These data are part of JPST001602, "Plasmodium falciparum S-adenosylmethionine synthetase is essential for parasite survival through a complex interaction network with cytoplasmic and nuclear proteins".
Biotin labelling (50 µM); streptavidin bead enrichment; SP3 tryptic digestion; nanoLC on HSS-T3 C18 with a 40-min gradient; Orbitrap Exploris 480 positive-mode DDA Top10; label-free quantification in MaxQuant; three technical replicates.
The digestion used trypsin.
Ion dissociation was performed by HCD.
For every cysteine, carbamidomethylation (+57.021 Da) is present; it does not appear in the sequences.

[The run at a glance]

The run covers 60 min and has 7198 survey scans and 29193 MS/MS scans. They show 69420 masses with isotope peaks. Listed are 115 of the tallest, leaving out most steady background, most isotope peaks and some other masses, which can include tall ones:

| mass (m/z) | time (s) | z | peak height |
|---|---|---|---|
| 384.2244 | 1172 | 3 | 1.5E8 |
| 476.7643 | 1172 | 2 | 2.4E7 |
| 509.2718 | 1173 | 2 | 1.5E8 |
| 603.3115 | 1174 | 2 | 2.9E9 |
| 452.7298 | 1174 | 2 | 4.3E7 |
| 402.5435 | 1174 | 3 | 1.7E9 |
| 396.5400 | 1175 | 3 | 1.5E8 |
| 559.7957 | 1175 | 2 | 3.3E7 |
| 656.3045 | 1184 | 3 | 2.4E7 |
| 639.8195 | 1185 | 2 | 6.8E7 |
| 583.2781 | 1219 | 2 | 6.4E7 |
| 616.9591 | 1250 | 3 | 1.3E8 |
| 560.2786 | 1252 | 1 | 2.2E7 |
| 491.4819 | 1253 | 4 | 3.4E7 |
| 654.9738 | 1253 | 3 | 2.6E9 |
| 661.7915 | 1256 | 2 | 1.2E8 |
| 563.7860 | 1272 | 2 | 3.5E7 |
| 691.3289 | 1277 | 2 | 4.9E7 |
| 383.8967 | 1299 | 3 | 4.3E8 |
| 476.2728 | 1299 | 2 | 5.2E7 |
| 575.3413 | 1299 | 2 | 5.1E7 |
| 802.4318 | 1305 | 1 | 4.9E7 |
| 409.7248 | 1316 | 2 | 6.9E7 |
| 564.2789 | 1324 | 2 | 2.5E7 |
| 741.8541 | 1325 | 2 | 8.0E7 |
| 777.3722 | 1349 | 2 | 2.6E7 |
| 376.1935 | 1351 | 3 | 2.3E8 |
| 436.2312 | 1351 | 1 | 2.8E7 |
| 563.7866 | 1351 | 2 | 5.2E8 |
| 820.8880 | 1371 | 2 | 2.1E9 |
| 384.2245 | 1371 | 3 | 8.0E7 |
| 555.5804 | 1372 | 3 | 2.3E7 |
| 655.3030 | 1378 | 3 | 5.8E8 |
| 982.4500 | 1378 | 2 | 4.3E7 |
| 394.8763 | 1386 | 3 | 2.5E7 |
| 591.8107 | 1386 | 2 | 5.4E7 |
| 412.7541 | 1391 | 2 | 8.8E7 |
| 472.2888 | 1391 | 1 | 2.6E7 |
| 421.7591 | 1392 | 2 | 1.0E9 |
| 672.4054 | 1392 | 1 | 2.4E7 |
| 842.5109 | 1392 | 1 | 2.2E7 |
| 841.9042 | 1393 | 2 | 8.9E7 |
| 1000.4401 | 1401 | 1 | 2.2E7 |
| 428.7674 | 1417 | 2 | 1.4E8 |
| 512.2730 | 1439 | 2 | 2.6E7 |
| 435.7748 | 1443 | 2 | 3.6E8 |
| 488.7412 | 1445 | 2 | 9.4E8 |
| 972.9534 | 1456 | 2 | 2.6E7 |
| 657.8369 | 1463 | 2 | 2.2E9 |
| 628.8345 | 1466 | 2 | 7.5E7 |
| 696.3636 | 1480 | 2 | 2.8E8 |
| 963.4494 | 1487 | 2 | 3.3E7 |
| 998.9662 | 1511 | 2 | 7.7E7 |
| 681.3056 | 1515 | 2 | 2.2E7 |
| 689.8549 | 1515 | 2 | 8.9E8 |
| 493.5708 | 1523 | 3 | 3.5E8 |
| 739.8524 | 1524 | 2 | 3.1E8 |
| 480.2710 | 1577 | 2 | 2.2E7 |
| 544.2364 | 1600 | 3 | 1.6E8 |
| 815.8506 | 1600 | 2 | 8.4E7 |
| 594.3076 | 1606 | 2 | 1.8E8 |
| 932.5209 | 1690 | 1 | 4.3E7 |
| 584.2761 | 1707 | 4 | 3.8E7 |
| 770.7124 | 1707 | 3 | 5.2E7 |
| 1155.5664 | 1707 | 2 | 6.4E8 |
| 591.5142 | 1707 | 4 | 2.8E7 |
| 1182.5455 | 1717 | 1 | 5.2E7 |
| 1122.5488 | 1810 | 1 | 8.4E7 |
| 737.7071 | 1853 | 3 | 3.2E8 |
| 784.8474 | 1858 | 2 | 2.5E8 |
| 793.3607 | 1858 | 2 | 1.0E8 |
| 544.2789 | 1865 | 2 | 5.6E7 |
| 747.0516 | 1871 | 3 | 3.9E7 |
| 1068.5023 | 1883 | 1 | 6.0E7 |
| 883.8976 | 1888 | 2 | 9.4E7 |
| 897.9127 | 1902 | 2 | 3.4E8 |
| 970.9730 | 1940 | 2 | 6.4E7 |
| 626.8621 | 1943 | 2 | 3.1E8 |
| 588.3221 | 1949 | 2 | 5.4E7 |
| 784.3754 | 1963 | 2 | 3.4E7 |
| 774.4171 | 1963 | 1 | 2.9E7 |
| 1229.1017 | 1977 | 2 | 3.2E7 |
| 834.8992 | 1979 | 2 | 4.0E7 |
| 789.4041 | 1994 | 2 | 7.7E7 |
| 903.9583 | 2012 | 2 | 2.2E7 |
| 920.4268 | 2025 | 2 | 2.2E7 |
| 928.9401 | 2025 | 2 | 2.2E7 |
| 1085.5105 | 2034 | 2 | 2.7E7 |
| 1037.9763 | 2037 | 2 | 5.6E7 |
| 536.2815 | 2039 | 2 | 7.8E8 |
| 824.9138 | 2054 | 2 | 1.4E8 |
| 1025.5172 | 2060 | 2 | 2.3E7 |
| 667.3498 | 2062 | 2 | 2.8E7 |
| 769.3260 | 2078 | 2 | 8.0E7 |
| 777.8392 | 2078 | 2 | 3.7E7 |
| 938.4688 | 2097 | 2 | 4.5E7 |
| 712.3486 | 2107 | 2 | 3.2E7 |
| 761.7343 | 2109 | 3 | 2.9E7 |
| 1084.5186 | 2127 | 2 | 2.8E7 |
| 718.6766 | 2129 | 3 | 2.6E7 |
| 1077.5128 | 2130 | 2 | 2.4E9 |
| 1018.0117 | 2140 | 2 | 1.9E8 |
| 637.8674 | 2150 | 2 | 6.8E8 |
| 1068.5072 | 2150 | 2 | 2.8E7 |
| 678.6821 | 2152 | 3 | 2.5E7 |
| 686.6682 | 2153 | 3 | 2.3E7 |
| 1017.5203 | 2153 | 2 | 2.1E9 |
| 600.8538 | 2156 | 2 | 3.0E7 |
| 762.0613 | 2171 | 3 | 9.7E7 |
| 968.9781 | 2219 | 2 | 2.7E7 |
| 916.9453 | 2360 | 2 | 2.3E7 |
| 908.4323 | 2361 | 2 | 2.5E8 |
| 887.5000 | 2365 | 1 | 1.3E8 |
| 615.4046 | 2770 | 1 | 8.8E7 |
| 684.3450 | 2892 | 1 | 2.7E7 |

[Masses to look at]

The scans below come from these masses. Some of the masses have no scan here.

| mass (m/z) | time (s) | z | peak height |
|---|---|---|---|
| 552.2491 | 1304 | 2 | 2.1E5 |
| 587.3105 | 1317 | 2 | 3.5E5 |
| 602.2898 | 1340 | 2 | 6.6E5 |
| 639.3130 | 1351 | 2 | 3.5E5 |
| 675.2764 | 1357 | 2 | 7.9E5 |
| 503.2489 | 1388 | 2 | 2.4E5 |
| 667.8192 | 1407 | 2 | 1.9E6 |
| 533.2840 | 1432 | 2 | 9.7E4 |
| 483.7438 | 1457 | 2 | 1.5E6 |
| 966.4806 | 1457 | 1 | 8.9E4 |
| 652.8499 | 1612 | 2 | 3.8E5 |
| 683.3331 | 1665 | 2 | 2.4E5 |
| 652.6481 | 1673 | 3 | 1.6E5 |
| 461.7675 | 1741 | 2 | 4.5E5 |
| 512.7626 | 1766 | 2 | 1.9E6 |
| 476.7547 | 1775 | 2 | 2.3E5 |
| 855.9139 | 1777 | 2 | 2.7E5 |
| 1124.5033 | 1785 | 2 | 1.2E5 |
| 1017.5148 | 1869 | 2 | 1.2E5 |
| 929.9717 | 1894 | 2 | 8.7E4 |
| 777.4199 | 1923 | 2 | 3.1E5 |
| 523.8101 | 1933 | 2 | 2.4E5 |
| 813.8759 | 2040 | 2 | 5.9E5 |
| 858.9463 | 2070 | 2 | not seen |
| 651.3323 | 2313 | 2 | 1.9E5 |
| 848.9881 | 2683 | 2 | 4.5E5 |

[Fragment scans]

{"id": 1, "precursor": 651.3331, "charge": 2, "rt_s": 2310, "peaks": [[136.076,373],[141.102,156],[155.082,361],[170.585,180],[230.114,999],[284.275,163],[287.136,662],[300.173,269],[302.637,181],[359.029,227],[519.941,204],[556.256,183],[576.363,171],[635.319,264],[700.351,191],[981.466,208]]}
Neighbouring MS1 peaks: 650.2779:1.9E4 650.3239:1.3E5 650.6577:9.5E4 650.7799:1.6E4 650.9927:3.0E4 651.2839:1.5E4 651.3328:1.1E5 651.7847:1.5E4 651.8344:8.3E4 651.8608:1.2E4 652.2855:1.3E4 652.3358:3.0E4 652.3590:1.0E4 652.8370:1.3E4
Fragment annotation: {"y2 +PN": 230.114, "y3 +G": 287.136, "b2 +IW": 300.173, "internal GP": 155.082}
Hits:
- IWAFGPETIGPN - 75%

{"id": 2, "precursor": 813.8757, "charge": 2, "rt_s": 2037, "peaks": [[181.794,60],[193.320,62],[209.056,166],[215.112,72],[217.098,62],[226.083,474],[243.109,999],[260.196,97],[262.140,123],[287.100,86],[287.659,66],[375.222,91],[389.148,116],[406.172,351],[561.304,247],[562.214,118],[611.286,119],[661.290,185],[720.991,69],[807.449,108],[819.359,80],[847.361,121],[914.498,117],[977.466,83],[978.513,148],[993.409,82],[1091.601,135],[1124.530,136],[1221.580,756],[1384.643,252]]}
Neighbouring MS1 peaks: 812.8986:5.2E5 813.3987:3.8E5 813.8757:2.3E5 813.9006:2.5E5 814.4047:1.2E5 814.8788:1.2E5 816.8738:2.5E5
Fragment annotation: {"y2 +DK": 262.140, "y3 +L": 375.222, "y4 +W": 561.304, "y6 +FV": 807.449, "y9 +SDD": 1124.530, "y10 +P": 1221.580, "y11 +Y": 1384.643, "b2 +NQ": 243.109, "b3 +Y": 406.172, "b2-17": 226.083, "b3-17": 389.148, "a2": 215.112, "internal PSDDF": 562.214}
Hits:
- NQYPSDDFVWLDK - 99%

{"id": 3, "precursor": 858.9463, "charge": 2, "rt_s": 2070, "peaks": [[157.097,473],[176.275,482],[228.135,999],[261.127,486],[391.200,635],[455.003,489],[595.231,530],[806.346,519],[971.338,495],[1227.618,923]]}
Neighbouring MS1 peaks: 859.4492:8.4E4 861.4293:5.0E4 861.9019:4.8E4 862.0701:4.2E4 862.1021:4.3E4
Fragment annotation: {"y10": 1227.618, "b2 +GV": 157.097, "b3 +A": 228.135, "b4 +Y": 391.200}
Hits:
- GVAYVEFYTQEAVIK - 80%

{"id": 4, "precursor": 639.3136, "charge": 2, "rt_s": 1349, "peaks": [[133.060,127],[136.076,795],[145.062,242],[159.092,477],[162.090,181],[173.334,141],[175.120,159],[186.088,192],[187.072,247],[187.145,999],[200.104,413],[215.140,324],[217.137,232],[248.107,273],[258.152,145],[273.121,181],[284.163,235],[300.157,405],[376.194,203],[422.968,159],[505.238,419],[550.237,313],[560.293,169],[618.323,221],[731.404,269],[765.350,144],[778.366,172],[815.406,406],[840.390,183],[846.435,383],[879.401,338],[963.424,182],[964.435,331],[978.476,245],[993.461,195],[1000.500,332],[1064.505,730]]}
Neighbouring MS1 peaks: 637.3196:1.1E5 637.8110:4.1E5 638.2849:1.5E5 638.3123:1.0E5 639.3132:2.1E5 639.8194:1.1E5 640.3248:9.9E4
Fragment annotation: {"y1 +R": 175.120, "y4 +GSG": 376.194, "y5 +E": 505.238, "y6 +L": 618.323, "y7 +M[Oxidation]": 765.350, "y8 +N": 879.401, "y9 +V": 978.476, "b2 +GE": 187.072, "b3 +I": 300.157, "y8-64": 815.406}
Hits:
- GEIVNM[Oxidation]LEGSGR - 99%

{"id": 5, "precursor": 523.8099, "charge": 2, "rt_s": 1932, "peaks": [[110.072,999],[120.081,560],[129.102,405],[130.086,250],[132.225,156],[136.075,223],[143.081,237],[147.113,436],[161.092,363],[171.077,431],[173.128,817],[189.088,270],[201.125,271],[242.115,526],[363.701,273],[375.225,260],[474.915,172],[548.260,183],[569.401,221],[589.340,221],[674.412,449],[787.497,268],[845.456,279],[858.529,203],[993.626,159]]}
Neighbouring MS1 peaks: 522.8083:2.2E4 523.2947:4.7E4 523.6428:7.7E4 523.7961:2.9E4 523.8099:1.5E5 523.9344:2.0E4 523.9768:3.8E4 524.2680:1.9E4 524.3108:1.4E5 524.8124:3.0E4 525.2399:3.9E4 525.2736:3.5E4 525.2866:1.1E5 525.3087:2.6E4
Fragment annotation: {"y1 +K": 147.113, "y3 +LD": 375.225, "y6 +SVL": 674.412, "y7 +I": 787.497, "y8 +A": 858.529, "b2 +TS": 189.088, "y1-18": 129.102, "y1-17": 130.086, "b2-18": 171.077, "b3-18": 242.115, "a2": 161.092, "internal IS-28": 173.128, "internal IS": 201.125}
Hits:
- TSAISVLLDK - 99%

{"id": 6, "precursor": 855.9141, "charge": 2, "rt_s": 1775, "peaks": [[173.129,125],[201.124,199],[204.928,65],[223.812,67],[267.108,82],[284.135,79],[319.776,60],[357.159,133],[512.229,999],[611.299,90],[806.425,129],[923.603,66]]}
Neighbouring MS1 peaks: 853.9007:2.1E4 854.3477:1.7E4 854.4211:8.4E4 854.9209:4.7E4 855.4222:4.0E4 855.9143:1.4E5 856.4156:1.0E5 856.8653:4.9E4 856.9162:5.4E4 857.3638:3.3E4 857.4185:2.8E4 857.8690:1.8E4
Fragment annotation: {"y2 +QH": 284.135, "y4 +PM": 512.229, "y5 +V": 611.299, "b2 +SL": 201.124, "y2-17": 267.108, "a2": 173.129, "internal PMQ": 357.159}
Hits:
- SLLSNVEGDNAVPMQH - 90%

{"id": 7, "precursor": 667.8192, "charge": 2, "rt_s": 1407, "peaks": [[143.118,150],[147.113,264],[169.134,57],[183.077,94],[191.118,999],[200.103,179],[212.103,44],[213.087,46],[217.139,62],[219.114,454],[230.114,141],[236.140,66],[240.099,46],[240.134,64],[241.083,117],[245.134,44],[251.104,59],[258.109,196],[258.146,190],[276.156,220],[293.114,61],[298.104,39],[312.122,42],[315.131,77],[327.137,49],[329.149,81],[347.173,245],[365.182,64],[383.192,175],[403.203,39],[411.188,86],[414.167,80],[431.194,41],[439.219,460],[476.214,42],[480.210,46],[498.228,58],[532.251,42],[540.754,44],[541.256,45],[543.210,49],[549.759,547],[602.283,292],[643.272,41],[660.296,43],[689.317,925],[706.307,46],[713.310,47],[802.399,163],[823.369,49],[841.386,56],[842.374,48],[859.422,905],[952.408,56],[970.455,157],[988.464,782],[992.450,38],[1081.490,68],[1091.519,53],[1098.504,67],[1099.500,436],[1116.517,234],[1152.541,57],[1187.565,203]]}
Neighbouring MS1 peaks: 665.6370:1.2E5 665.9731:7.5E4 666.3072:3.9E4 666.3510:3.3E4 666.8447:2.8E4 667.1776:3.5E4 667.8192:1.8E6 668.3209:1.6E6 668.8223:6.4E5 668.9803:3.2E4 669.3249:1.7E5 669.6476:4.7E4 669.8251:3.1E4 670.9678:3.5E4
Fragment annotation: {"y1 +K": 147.113, "y2 +E": 276.156, "y3 +Y": 439.219, "y4 +Y": 602.283, "y5 +S": 689.317, "y6 +I": 802.399, "y7 +G": 859.422, "y8 +E": 988.464, "y9 +Q": 1116.517, "y10 +A": 1187.565, "b2 +FA": 219.114, "b3 +Q": 347.173, "b4 +E": 476.214, "y2-18": 258.146, "y8-18": 970.455, "y9-18": 1098.504, "y9-17": 1099.500, "y9-18(2+)": 549.759, "a2": 191.118, "internal AQ": 200.103, "internal QE-28": 230.114, "internal QE-18": 240.099, "internal SY": 251.104, "internal QE": 258.109, "internal YE": 293.114, "internal QEG": 315.131, "internal YY": 327.137, "internal AQE": 329.149, "internal SYY": 414.167, "internal SYYE": 543.210}
Hits:
- FAQEGISYYEK - 99%

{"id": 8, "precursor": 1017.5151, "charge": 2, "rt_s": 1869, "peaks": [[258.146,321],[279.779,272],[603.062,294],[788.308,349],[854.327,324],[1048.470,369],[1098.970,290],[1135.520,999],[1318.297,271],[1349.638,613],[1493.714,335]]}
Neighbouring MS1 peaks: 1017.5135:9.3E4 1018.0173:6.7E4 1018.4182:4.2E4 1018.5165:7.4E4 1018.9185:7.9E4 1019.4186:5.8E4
Fragment annotation: {"y11": 1048.470, "y12 +S": 1135.520, "y14 +TI": 1349.638, "b3 +TGV": 258.146}
Hits:
- TGVLNTVTISPDGSLCASGGK - 60%

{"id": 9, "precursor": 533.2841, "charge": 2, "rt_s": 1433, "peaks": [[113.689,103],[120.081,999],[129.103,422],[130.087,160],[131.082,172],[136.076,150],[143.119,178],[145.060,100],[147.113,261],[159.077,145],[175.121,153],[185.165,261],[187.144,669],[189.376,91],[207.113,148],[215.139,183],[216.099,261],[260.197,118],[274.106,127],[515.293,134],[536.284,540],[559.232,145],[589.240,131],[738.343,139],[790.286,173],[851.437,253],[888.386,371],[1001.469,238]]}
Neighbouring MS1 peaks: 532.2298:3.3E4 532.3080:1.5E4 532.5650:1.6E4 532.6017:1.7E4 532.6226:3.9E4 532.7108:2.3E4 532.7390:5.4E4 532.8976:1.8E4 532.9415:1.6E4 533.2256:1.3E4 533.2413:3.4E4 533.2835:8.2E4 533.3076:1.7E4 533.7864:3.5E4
Fragment annotation: {"y1 +R": 175.121, "y4 +PTY": 536.284, "y6 +SD": 738.343, "b2 +TL": 215.139, "a2": 187.144, "Imm-Y": 136.076}
Hits:
- TLLSDPTYR - 80%

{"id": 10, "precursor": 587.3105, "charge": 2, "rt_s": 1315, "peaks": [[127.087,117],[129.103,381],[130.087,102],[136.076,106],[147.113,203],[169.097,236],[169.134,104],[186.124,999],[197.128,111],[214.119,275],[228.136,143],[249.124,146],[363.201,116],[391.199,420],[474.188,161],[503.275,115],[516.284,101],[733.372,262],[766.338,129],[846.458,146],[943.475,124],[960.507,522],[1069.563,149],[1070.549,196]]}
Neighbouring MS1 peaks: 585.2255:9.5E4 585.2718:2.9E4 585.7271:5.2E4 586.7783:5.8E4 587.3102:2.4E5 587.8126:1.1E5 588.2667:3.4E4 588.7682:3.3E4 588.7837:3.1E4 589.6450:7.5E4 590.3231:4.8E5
Fragment annotation: {"y1 +K": 147.113, "y6": 733.372, "y7 +L": 846.458, "y8 +N": 960.507, "b2 +NV": 214.119, "y1-18": 129.103, "y1-17": 130.087, "y8-17": 943.475, "a2": 186.124, "internal NL": 228.136}
Hits:
- NVNLTENEIK - 99%

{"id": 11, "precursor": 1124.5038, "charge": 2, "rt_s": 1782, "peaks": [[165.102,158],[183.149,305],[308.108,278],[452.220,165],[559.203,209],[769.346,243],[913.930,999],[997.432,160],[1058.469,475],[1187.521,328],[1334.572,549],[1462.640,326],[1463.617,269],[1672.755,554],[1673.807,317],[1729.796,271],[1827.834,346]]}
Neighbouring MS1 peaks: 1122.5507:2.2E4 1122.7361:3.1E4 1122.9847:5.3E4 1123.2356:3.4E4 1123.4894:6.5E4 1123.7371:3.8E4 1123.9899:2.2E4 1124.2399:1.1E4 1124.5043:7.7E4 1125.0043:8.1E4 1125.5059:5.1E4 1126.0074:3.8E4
Fragment annotation: {"y9": 1058.469, "y10 +E": 1187.521, "y11 +F": 1334.572, "y12 +Q": 1462.640, "y15 +GPI": 1729.796, "y16(2+) +P": 913.930, "b2 +FC": 308.108, "b5-17": 559.203}
Hits:
- FCNPGPIQFEGNASNYYNR - 99%

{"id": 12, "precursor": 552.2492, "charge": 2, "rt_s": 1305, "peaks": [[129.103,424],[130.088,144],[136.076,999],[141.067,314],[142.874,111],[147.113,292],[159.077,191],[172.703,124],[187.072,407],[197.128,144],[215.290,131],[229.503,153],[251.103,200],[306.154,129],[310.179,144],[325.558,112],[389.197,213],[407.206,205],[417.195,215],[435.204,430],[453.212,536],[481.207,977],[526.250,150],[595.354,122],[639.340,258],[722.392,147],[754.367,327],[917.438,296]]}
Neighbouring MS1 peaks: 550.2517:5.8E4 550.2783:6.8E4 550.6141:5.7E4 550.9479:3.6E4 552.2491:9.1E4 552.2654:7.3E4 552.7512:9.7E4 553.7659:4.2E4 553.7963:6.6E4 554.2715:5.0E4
Fragment annotation: {"y1 +K": 147.113, "y2 +Y": 310.179, "y4 +SE": 526.250, "y5 +L": 639.340, "y6 +D": 754.367, "y7 +Y": 917.438, "b2 +AD": 187.072, "y1-18": 129.103, "y1-17": 130.088, "a2": 159.077, "Imm-Y": 136.076}
Hits:
- ADYDLSEYK - 99%

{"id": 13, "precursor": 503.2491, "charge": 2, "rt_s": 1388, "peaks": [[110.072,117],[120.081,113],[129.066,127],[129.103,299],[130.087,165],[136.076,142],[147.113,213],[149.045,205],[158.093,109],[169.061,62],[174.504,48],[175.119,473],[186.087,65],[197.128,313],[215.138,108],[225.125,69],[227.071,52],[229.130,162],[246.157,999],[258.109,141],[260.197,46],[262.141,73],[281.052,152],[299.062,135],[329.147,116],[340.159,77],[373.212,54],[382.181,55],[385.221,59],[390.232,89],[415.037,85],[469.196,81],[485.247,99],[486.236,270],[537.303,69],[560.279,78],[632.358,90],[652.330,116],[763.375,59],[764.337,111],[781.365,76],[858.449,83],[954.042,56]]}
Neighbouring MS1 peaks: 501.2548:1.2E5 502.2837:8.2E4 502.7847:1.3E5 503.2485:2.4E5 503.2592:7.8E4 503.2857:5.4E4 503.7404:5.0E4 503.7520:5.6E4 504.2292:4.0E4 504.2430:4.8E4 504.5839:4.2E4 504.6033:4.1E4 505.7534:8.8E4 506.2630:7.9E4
Fragment annotation: {"y1 +K": 147.113, "y2 +D": 262.141, "y3 +K": 390.232, "y4 +F": 537.303, "y5 +D": 652.330, "y6 +E": 781.365, "b2 +[Gln->pyro-Glu]-QL": 225.125, "b4 +ED": 469.196, "y1-18": 129.103, "y1-17": 130.087, "y3-17": 373.212, "y6-18": 763.375, "y6-17": 764.337, "y6-18(2+)": 382.181, "a2": 197.128, "Imm-F": 120.081}
Hits:
- [Gln->pyro-Glu]-QLEDFKDK - 99%

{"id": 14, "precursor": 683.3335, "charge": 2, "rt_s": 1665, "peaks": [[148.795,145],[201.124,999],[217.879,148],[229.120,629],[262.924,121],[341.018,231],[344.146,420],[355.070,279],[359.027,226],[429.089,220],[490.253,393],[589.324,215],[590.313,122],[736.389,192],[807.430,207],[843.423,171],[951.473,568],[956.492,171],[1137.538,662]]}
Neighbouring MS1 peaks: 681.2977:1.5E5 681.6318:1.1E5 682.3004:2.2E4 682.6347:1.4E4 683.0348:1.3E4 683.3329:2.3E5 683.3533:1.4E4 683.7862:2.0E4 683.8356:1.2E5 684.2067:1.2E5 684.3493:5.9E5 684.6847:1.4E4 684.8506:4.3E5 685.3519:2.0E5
Fragment annotation: {"y4": 490.253, "y5 +V": 589.324, "y6 +F": 736.389, "y7 +A": 807.430, "y9 +GS": 951.473, "y11 +DA": 1137.538, "b2 +VE": 229.120, "b3 +D": 344.146, "a2": 201.124}
Hits:
- VEDAGSAFVDLDK - 99%

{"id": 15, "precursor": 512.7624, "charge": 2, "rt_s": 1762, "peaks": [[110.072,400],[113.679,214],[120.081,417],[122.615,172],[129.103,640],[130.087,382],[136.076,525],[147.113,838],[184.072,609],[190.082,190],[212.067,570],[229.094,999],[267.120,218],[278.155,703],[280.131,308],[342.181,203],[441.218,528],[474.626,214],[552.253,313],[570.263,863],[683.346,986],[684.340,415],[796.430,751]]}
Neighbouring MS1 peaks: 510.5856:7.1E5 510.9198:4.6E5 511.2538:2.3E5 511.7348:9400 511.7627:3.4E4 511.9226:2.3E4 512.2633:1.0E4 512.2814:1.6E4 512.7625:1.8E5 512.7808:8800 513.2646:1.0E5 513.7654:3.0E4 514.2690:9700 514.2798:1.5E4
Fragment annotation: {"y1 +K": 147.113, "y2 +M": 278.155, "y3 +Y": 441.218, "y4 +E": 570.263, "y5 +L": 683.346, "y6 +L": 796.430, "b2 +NN": 229.094, "b3 +L": 342.181, "y1-18": 129.103, "y1-17": 130.087, "y4-18": 552.253, "b2-17": 212.067, "Imm-Y": 136.076}
Hits:
- NNLLEYMK - 75%
- NNIIEYMK - 25%
Mass alone cannot separate the I and L versions.

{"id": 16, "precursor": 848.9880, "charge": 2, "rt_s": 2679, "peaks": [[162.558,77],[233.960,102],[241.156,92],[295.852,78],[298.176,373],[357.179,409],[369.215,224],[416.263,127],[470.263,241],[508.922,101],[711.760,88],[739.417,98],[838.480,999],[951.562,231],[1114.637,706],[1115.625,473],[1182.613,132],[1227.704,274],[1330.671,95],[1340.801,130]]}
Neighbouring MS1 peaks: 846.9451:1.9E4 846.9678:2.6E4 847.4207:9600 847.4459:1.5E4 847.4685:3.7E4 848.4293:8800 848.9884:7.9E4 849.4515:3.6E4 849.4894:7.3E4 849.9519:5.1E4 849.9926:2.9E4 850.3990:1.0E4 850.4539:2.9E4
Fragment annotation: {"y4": 416.263, "y8": 838.480, "y9 +I": 951.562, "y10 +Y": 1114.637, "y11 +I": 1227.704, "y12 +L": 1340.801, "b3 +LDQ": 357.179, "b4 +L": 470.263}
Hits:
- LDQLIYIPLPDLGAR - 90%

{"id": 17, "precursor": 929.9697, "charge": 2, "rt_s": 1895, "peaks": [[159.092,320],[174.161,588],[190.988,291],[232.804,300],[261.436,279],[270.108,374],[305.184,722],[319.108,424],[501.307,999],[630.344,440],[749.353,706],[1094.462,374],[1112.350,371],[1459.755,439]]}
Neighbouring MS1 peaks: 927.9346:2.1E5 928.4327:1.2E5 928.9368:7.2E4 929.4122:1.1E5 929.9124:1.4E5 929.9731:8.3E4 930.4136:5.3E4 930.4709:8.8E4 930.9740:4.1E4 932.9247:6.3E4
Fragment annotation: {"y3 +TGK": 305.184, "y5 +PV": 501.307, "y6 +E": 630.344, "b3-18": 270.108}
Hits:
- EASITEEVEQIEPVTGK - 60%

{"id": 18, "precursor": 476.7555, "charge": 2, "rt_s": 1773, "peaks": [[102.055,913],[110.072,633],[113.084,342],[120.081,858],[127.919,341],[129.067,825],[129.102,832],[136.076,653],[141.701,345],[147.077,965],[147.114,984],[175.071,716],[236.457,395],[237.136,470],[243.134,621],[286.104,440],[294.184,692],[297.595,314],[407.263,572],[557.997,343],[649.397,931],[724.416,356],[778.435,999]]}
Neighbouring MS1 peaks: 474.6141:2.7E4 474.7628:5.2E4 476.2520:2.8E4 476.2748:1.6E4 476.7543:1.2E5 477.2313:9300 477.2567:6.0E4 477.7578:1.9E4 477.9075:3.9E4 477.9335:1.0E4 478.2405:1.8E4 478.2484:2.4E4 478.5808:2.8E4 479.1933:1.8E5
Fragment annotation: {"y1 +K": 147.114, "y2 +F": 294.184, "y3 +L": 407.263, "y5 +LE": 649.397, "y6 +E": 778.435, "b2 +SS": 175.071, "y1-18": 129.102, "b3-18": 286.104, "a2": 147.077, "internal EL": 243.134, "Imm-E": 102.055, "Imm-F": 120.081}
Hits:
- SSELELFK - 99%

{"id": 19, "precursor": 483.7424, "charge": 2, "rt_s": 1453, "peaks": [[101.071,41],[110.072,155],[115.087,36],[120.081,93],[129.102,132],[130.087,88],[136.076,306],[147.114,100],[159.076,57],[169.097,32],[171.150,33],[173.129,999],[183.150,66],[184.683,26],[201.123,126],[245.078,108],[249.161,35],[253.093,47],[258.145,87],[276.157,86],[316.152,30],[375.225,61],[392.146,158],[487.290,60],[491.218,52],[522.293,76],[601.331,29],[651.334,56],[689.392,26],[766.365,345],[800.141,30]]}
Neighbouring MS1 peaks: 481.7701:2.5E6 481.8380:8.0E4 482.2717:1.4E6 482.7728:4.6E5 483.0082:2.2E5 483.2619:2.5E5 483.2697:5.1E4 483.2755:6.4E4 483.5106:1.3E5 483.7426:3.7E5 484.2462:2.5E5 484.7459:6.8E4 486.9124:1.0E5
Fragment annotation: {"y1 +K": 147.114, "y2 +E": 276.157, "y3 +V": 375.225, "y4 +F": 522.293, "y5 +E": 651.334, "y6 +D": 766.365, "b2 +SL": 201.123, "b3 +D": 316.152, "y1-18": 129.102, "y1-17": 130.087, "y2-18": 258.145, "a2": 173.129, "internal DE": 245.078, "internal DEF": 392.146, "internal DEFV": 491.218, "Imm-F": 120.081}
Hits:
- SLDEFVEK - 99%

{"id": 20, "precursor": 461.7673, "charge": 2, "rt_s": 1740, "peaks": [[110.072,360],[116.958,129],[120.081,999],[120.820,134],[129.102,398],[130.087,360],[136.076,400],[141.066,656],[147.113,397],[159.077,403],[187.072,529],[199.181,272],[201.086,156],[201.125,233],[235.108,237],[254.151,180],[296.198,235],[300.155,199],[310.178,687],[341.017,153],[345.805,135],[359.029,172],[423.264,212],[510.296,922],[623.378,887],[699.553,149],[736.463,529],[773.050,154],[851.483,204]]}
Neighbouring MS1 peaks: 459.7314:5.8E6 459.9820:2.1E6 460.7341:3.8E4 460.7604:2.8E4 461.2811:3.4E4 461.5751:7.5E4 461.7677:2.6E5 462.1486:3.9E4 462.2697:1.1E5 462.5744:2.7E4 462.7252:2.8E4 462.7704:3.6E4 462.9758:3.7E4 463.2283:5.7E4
Fragment annotation: {"y1 +K": 147.113, "y2 +Y": 310.178, "y3 +L": 423.264, "y4 +S": 510.296, "y5 +I": 623.378, "y6 +I": 736.463, "y7 +D": 851.483, "b2 +AD": 187.072, "b3 +I": 300.155, "y1-18": 129.102, "y1-17": 130.087, "a2": 159.077, "internal IS": 201.125, "Imm-Y": 136.076}
Hits:
- ADIISLYK - 99%

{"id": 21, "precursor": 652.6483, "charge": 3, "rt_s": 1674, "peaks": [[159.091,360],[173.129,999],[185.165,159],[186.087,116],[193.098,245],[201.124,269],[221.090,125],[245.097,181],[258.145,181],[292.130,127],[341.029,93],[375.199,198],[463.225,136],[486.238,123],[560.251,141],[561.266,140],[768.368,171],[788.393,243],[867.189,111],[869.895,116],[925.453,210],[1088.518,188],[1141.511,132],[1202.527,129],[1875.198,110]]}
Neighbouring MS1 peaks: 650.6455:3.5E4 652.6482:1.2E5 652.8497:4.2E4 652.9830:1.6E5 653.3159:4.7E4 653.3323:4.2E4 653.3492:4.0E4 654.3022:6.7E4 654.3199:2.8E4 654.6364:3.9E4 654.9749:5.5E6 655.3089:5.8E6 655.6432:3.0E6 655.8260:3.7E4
Fragment annotation: {"y3 +AER": 375.199, "y5 +AD": 561.266, "y7 +NL": 788.393, "y8 +H": 925.453, "y8(2+)": 463.225, "y9 +Y": 1088.518, "y13(2+)": 768.368, "b2 +SL": 201.124, "b3 +G": 258.145, "y15-17(2+)": 869.895, "a2": 173.129, "internal GYA": 292.130}
Hits:
- SLGYAYVNYHNLADAER - 99%

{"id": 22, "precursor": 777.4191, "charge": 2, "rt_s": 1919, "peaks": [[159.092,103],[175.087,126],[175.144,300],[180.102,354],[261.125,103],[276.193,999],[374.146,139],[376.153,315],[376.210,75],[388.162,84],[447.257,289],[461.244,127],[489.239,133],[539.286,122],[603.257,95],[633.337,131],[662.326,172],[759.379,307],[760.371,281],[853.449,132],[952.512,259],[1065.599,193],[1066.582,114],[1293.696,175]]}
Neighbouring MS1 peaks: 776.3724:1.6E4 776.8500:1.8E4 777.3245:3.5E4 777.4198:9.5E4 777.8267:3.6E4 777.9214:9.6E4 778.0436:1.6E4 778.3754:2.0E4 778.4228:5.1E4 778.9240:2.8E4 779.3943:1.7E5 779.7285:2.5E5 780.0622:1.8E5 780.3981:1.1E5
Fragment annotation: {"y4": 539.286, "y7 +NSL": 853.449, "y8 +V": 952.512, "y9 +I": 1065.599, "y11 +DI": 1293.696, "b2 +LM[Oxidation]": 261.125, "b3 +D": 376.153, "b4 +I": 489.239, "a4": 461.244}
Hits:
- LM[Oxidation]DIIVNSLYTQK - 99%

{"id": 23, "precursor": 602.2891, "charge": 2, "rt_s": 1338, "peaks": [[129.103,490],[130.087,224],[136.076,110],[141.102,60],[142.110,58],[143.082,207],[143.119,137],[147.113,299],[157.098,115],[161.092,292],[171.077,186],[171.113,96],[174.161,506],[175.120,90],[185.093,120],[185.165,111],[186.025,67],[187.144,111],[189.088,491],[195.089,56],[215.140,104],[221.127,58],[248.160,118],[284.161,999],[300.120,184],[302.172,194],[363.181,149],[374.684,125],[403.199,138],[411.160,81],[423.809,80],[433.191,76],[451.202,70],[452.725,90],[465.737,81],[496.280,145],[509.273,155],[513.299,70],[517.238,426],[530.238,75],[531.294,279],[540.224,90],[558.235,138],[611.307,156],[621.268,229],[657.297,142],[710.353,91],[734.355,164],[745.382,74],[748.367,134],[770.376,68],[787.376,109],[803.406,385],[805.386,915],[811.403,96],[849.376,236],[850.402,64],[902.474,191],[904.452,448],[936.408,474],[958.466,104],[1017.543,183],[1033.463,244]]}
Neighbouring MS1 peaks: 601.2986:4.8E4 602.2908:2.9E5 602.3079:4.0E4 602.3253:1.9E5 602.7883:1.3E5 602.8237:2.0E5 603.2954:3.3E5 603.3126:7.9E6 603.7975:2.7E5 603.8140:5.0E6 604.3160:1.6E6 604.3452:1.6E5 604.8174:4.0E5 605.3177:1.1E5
Fragment annotation: {"y1 +R": 175.120, "y3 +GM": 363.181, "y5 +EE": 621.268, "y6 +I": 734.355, "y7 +D": 849.376, "y8 +S": 936.408, "y9 +P": 1033.463, "y9(2+)": 517.238, "b2 +VA": 171.113, "a2": 143.119}
Hits:
- VAPSDIEEGMR - 99%

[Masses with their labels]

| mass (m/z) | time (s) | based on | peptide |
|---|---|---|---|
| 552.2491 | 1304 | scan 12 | ADYDLSEYK |
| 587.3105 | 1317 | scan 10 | NVNLTENEIK |
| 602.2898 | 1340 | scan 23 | VAPSDIEEGMR |
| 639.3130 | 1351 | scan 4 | GEIVNM[Oxidation]LEGSGR |
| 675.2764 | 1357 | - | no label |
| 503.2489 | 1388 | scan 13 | [Gln->pyro-Glu]-QLEDFKDK |
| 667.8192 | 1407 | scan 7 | FAQEGISYYEK |
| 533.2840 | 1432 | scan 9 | TLLSDPTYR (uncertain) |
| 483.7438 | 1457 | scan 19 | SLDEFVEK |
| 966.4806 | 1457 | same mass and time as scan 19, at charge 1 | SLDEFVEK |
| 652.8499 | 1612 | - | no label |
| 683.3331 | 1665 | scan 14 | VEDAGSAFVDLDK |
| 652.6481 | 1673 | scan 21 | SLGYAYVNYHNLADAER |
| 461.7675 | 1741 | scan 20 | ADIISLYK |
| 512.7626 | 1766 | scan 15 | NNLLEYMK (I or L uncertain) |
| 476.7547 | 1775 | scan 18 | SSELELFK |
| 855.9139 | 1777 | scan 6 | SLLSNVEGDNAVPMQH |
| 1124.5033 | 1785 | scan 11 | FCNPGPIQFEGNASNYYNR |
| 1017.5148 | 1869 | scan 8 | TGVLNTVTISPDGSLCASGGK (uncertain) |
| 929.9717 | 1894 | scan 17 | EASITEEVEQIEPVTGK (uncertain) |
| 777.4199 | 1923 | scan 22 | LM[Oxidation]DIIVNSLYTQK |
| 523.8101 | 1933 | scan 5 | TSAISVLLDK |
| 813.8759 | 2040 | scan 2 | NQYPSDDFVWLDK |
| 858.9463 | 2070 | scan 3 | GVAYVEFYTQEAVIK (uncertain) |
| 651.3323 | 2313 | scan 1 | IWAFGPETIGPN (uncertain) |
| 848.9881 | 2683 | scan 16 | LDQLIYIPLPDLGAR |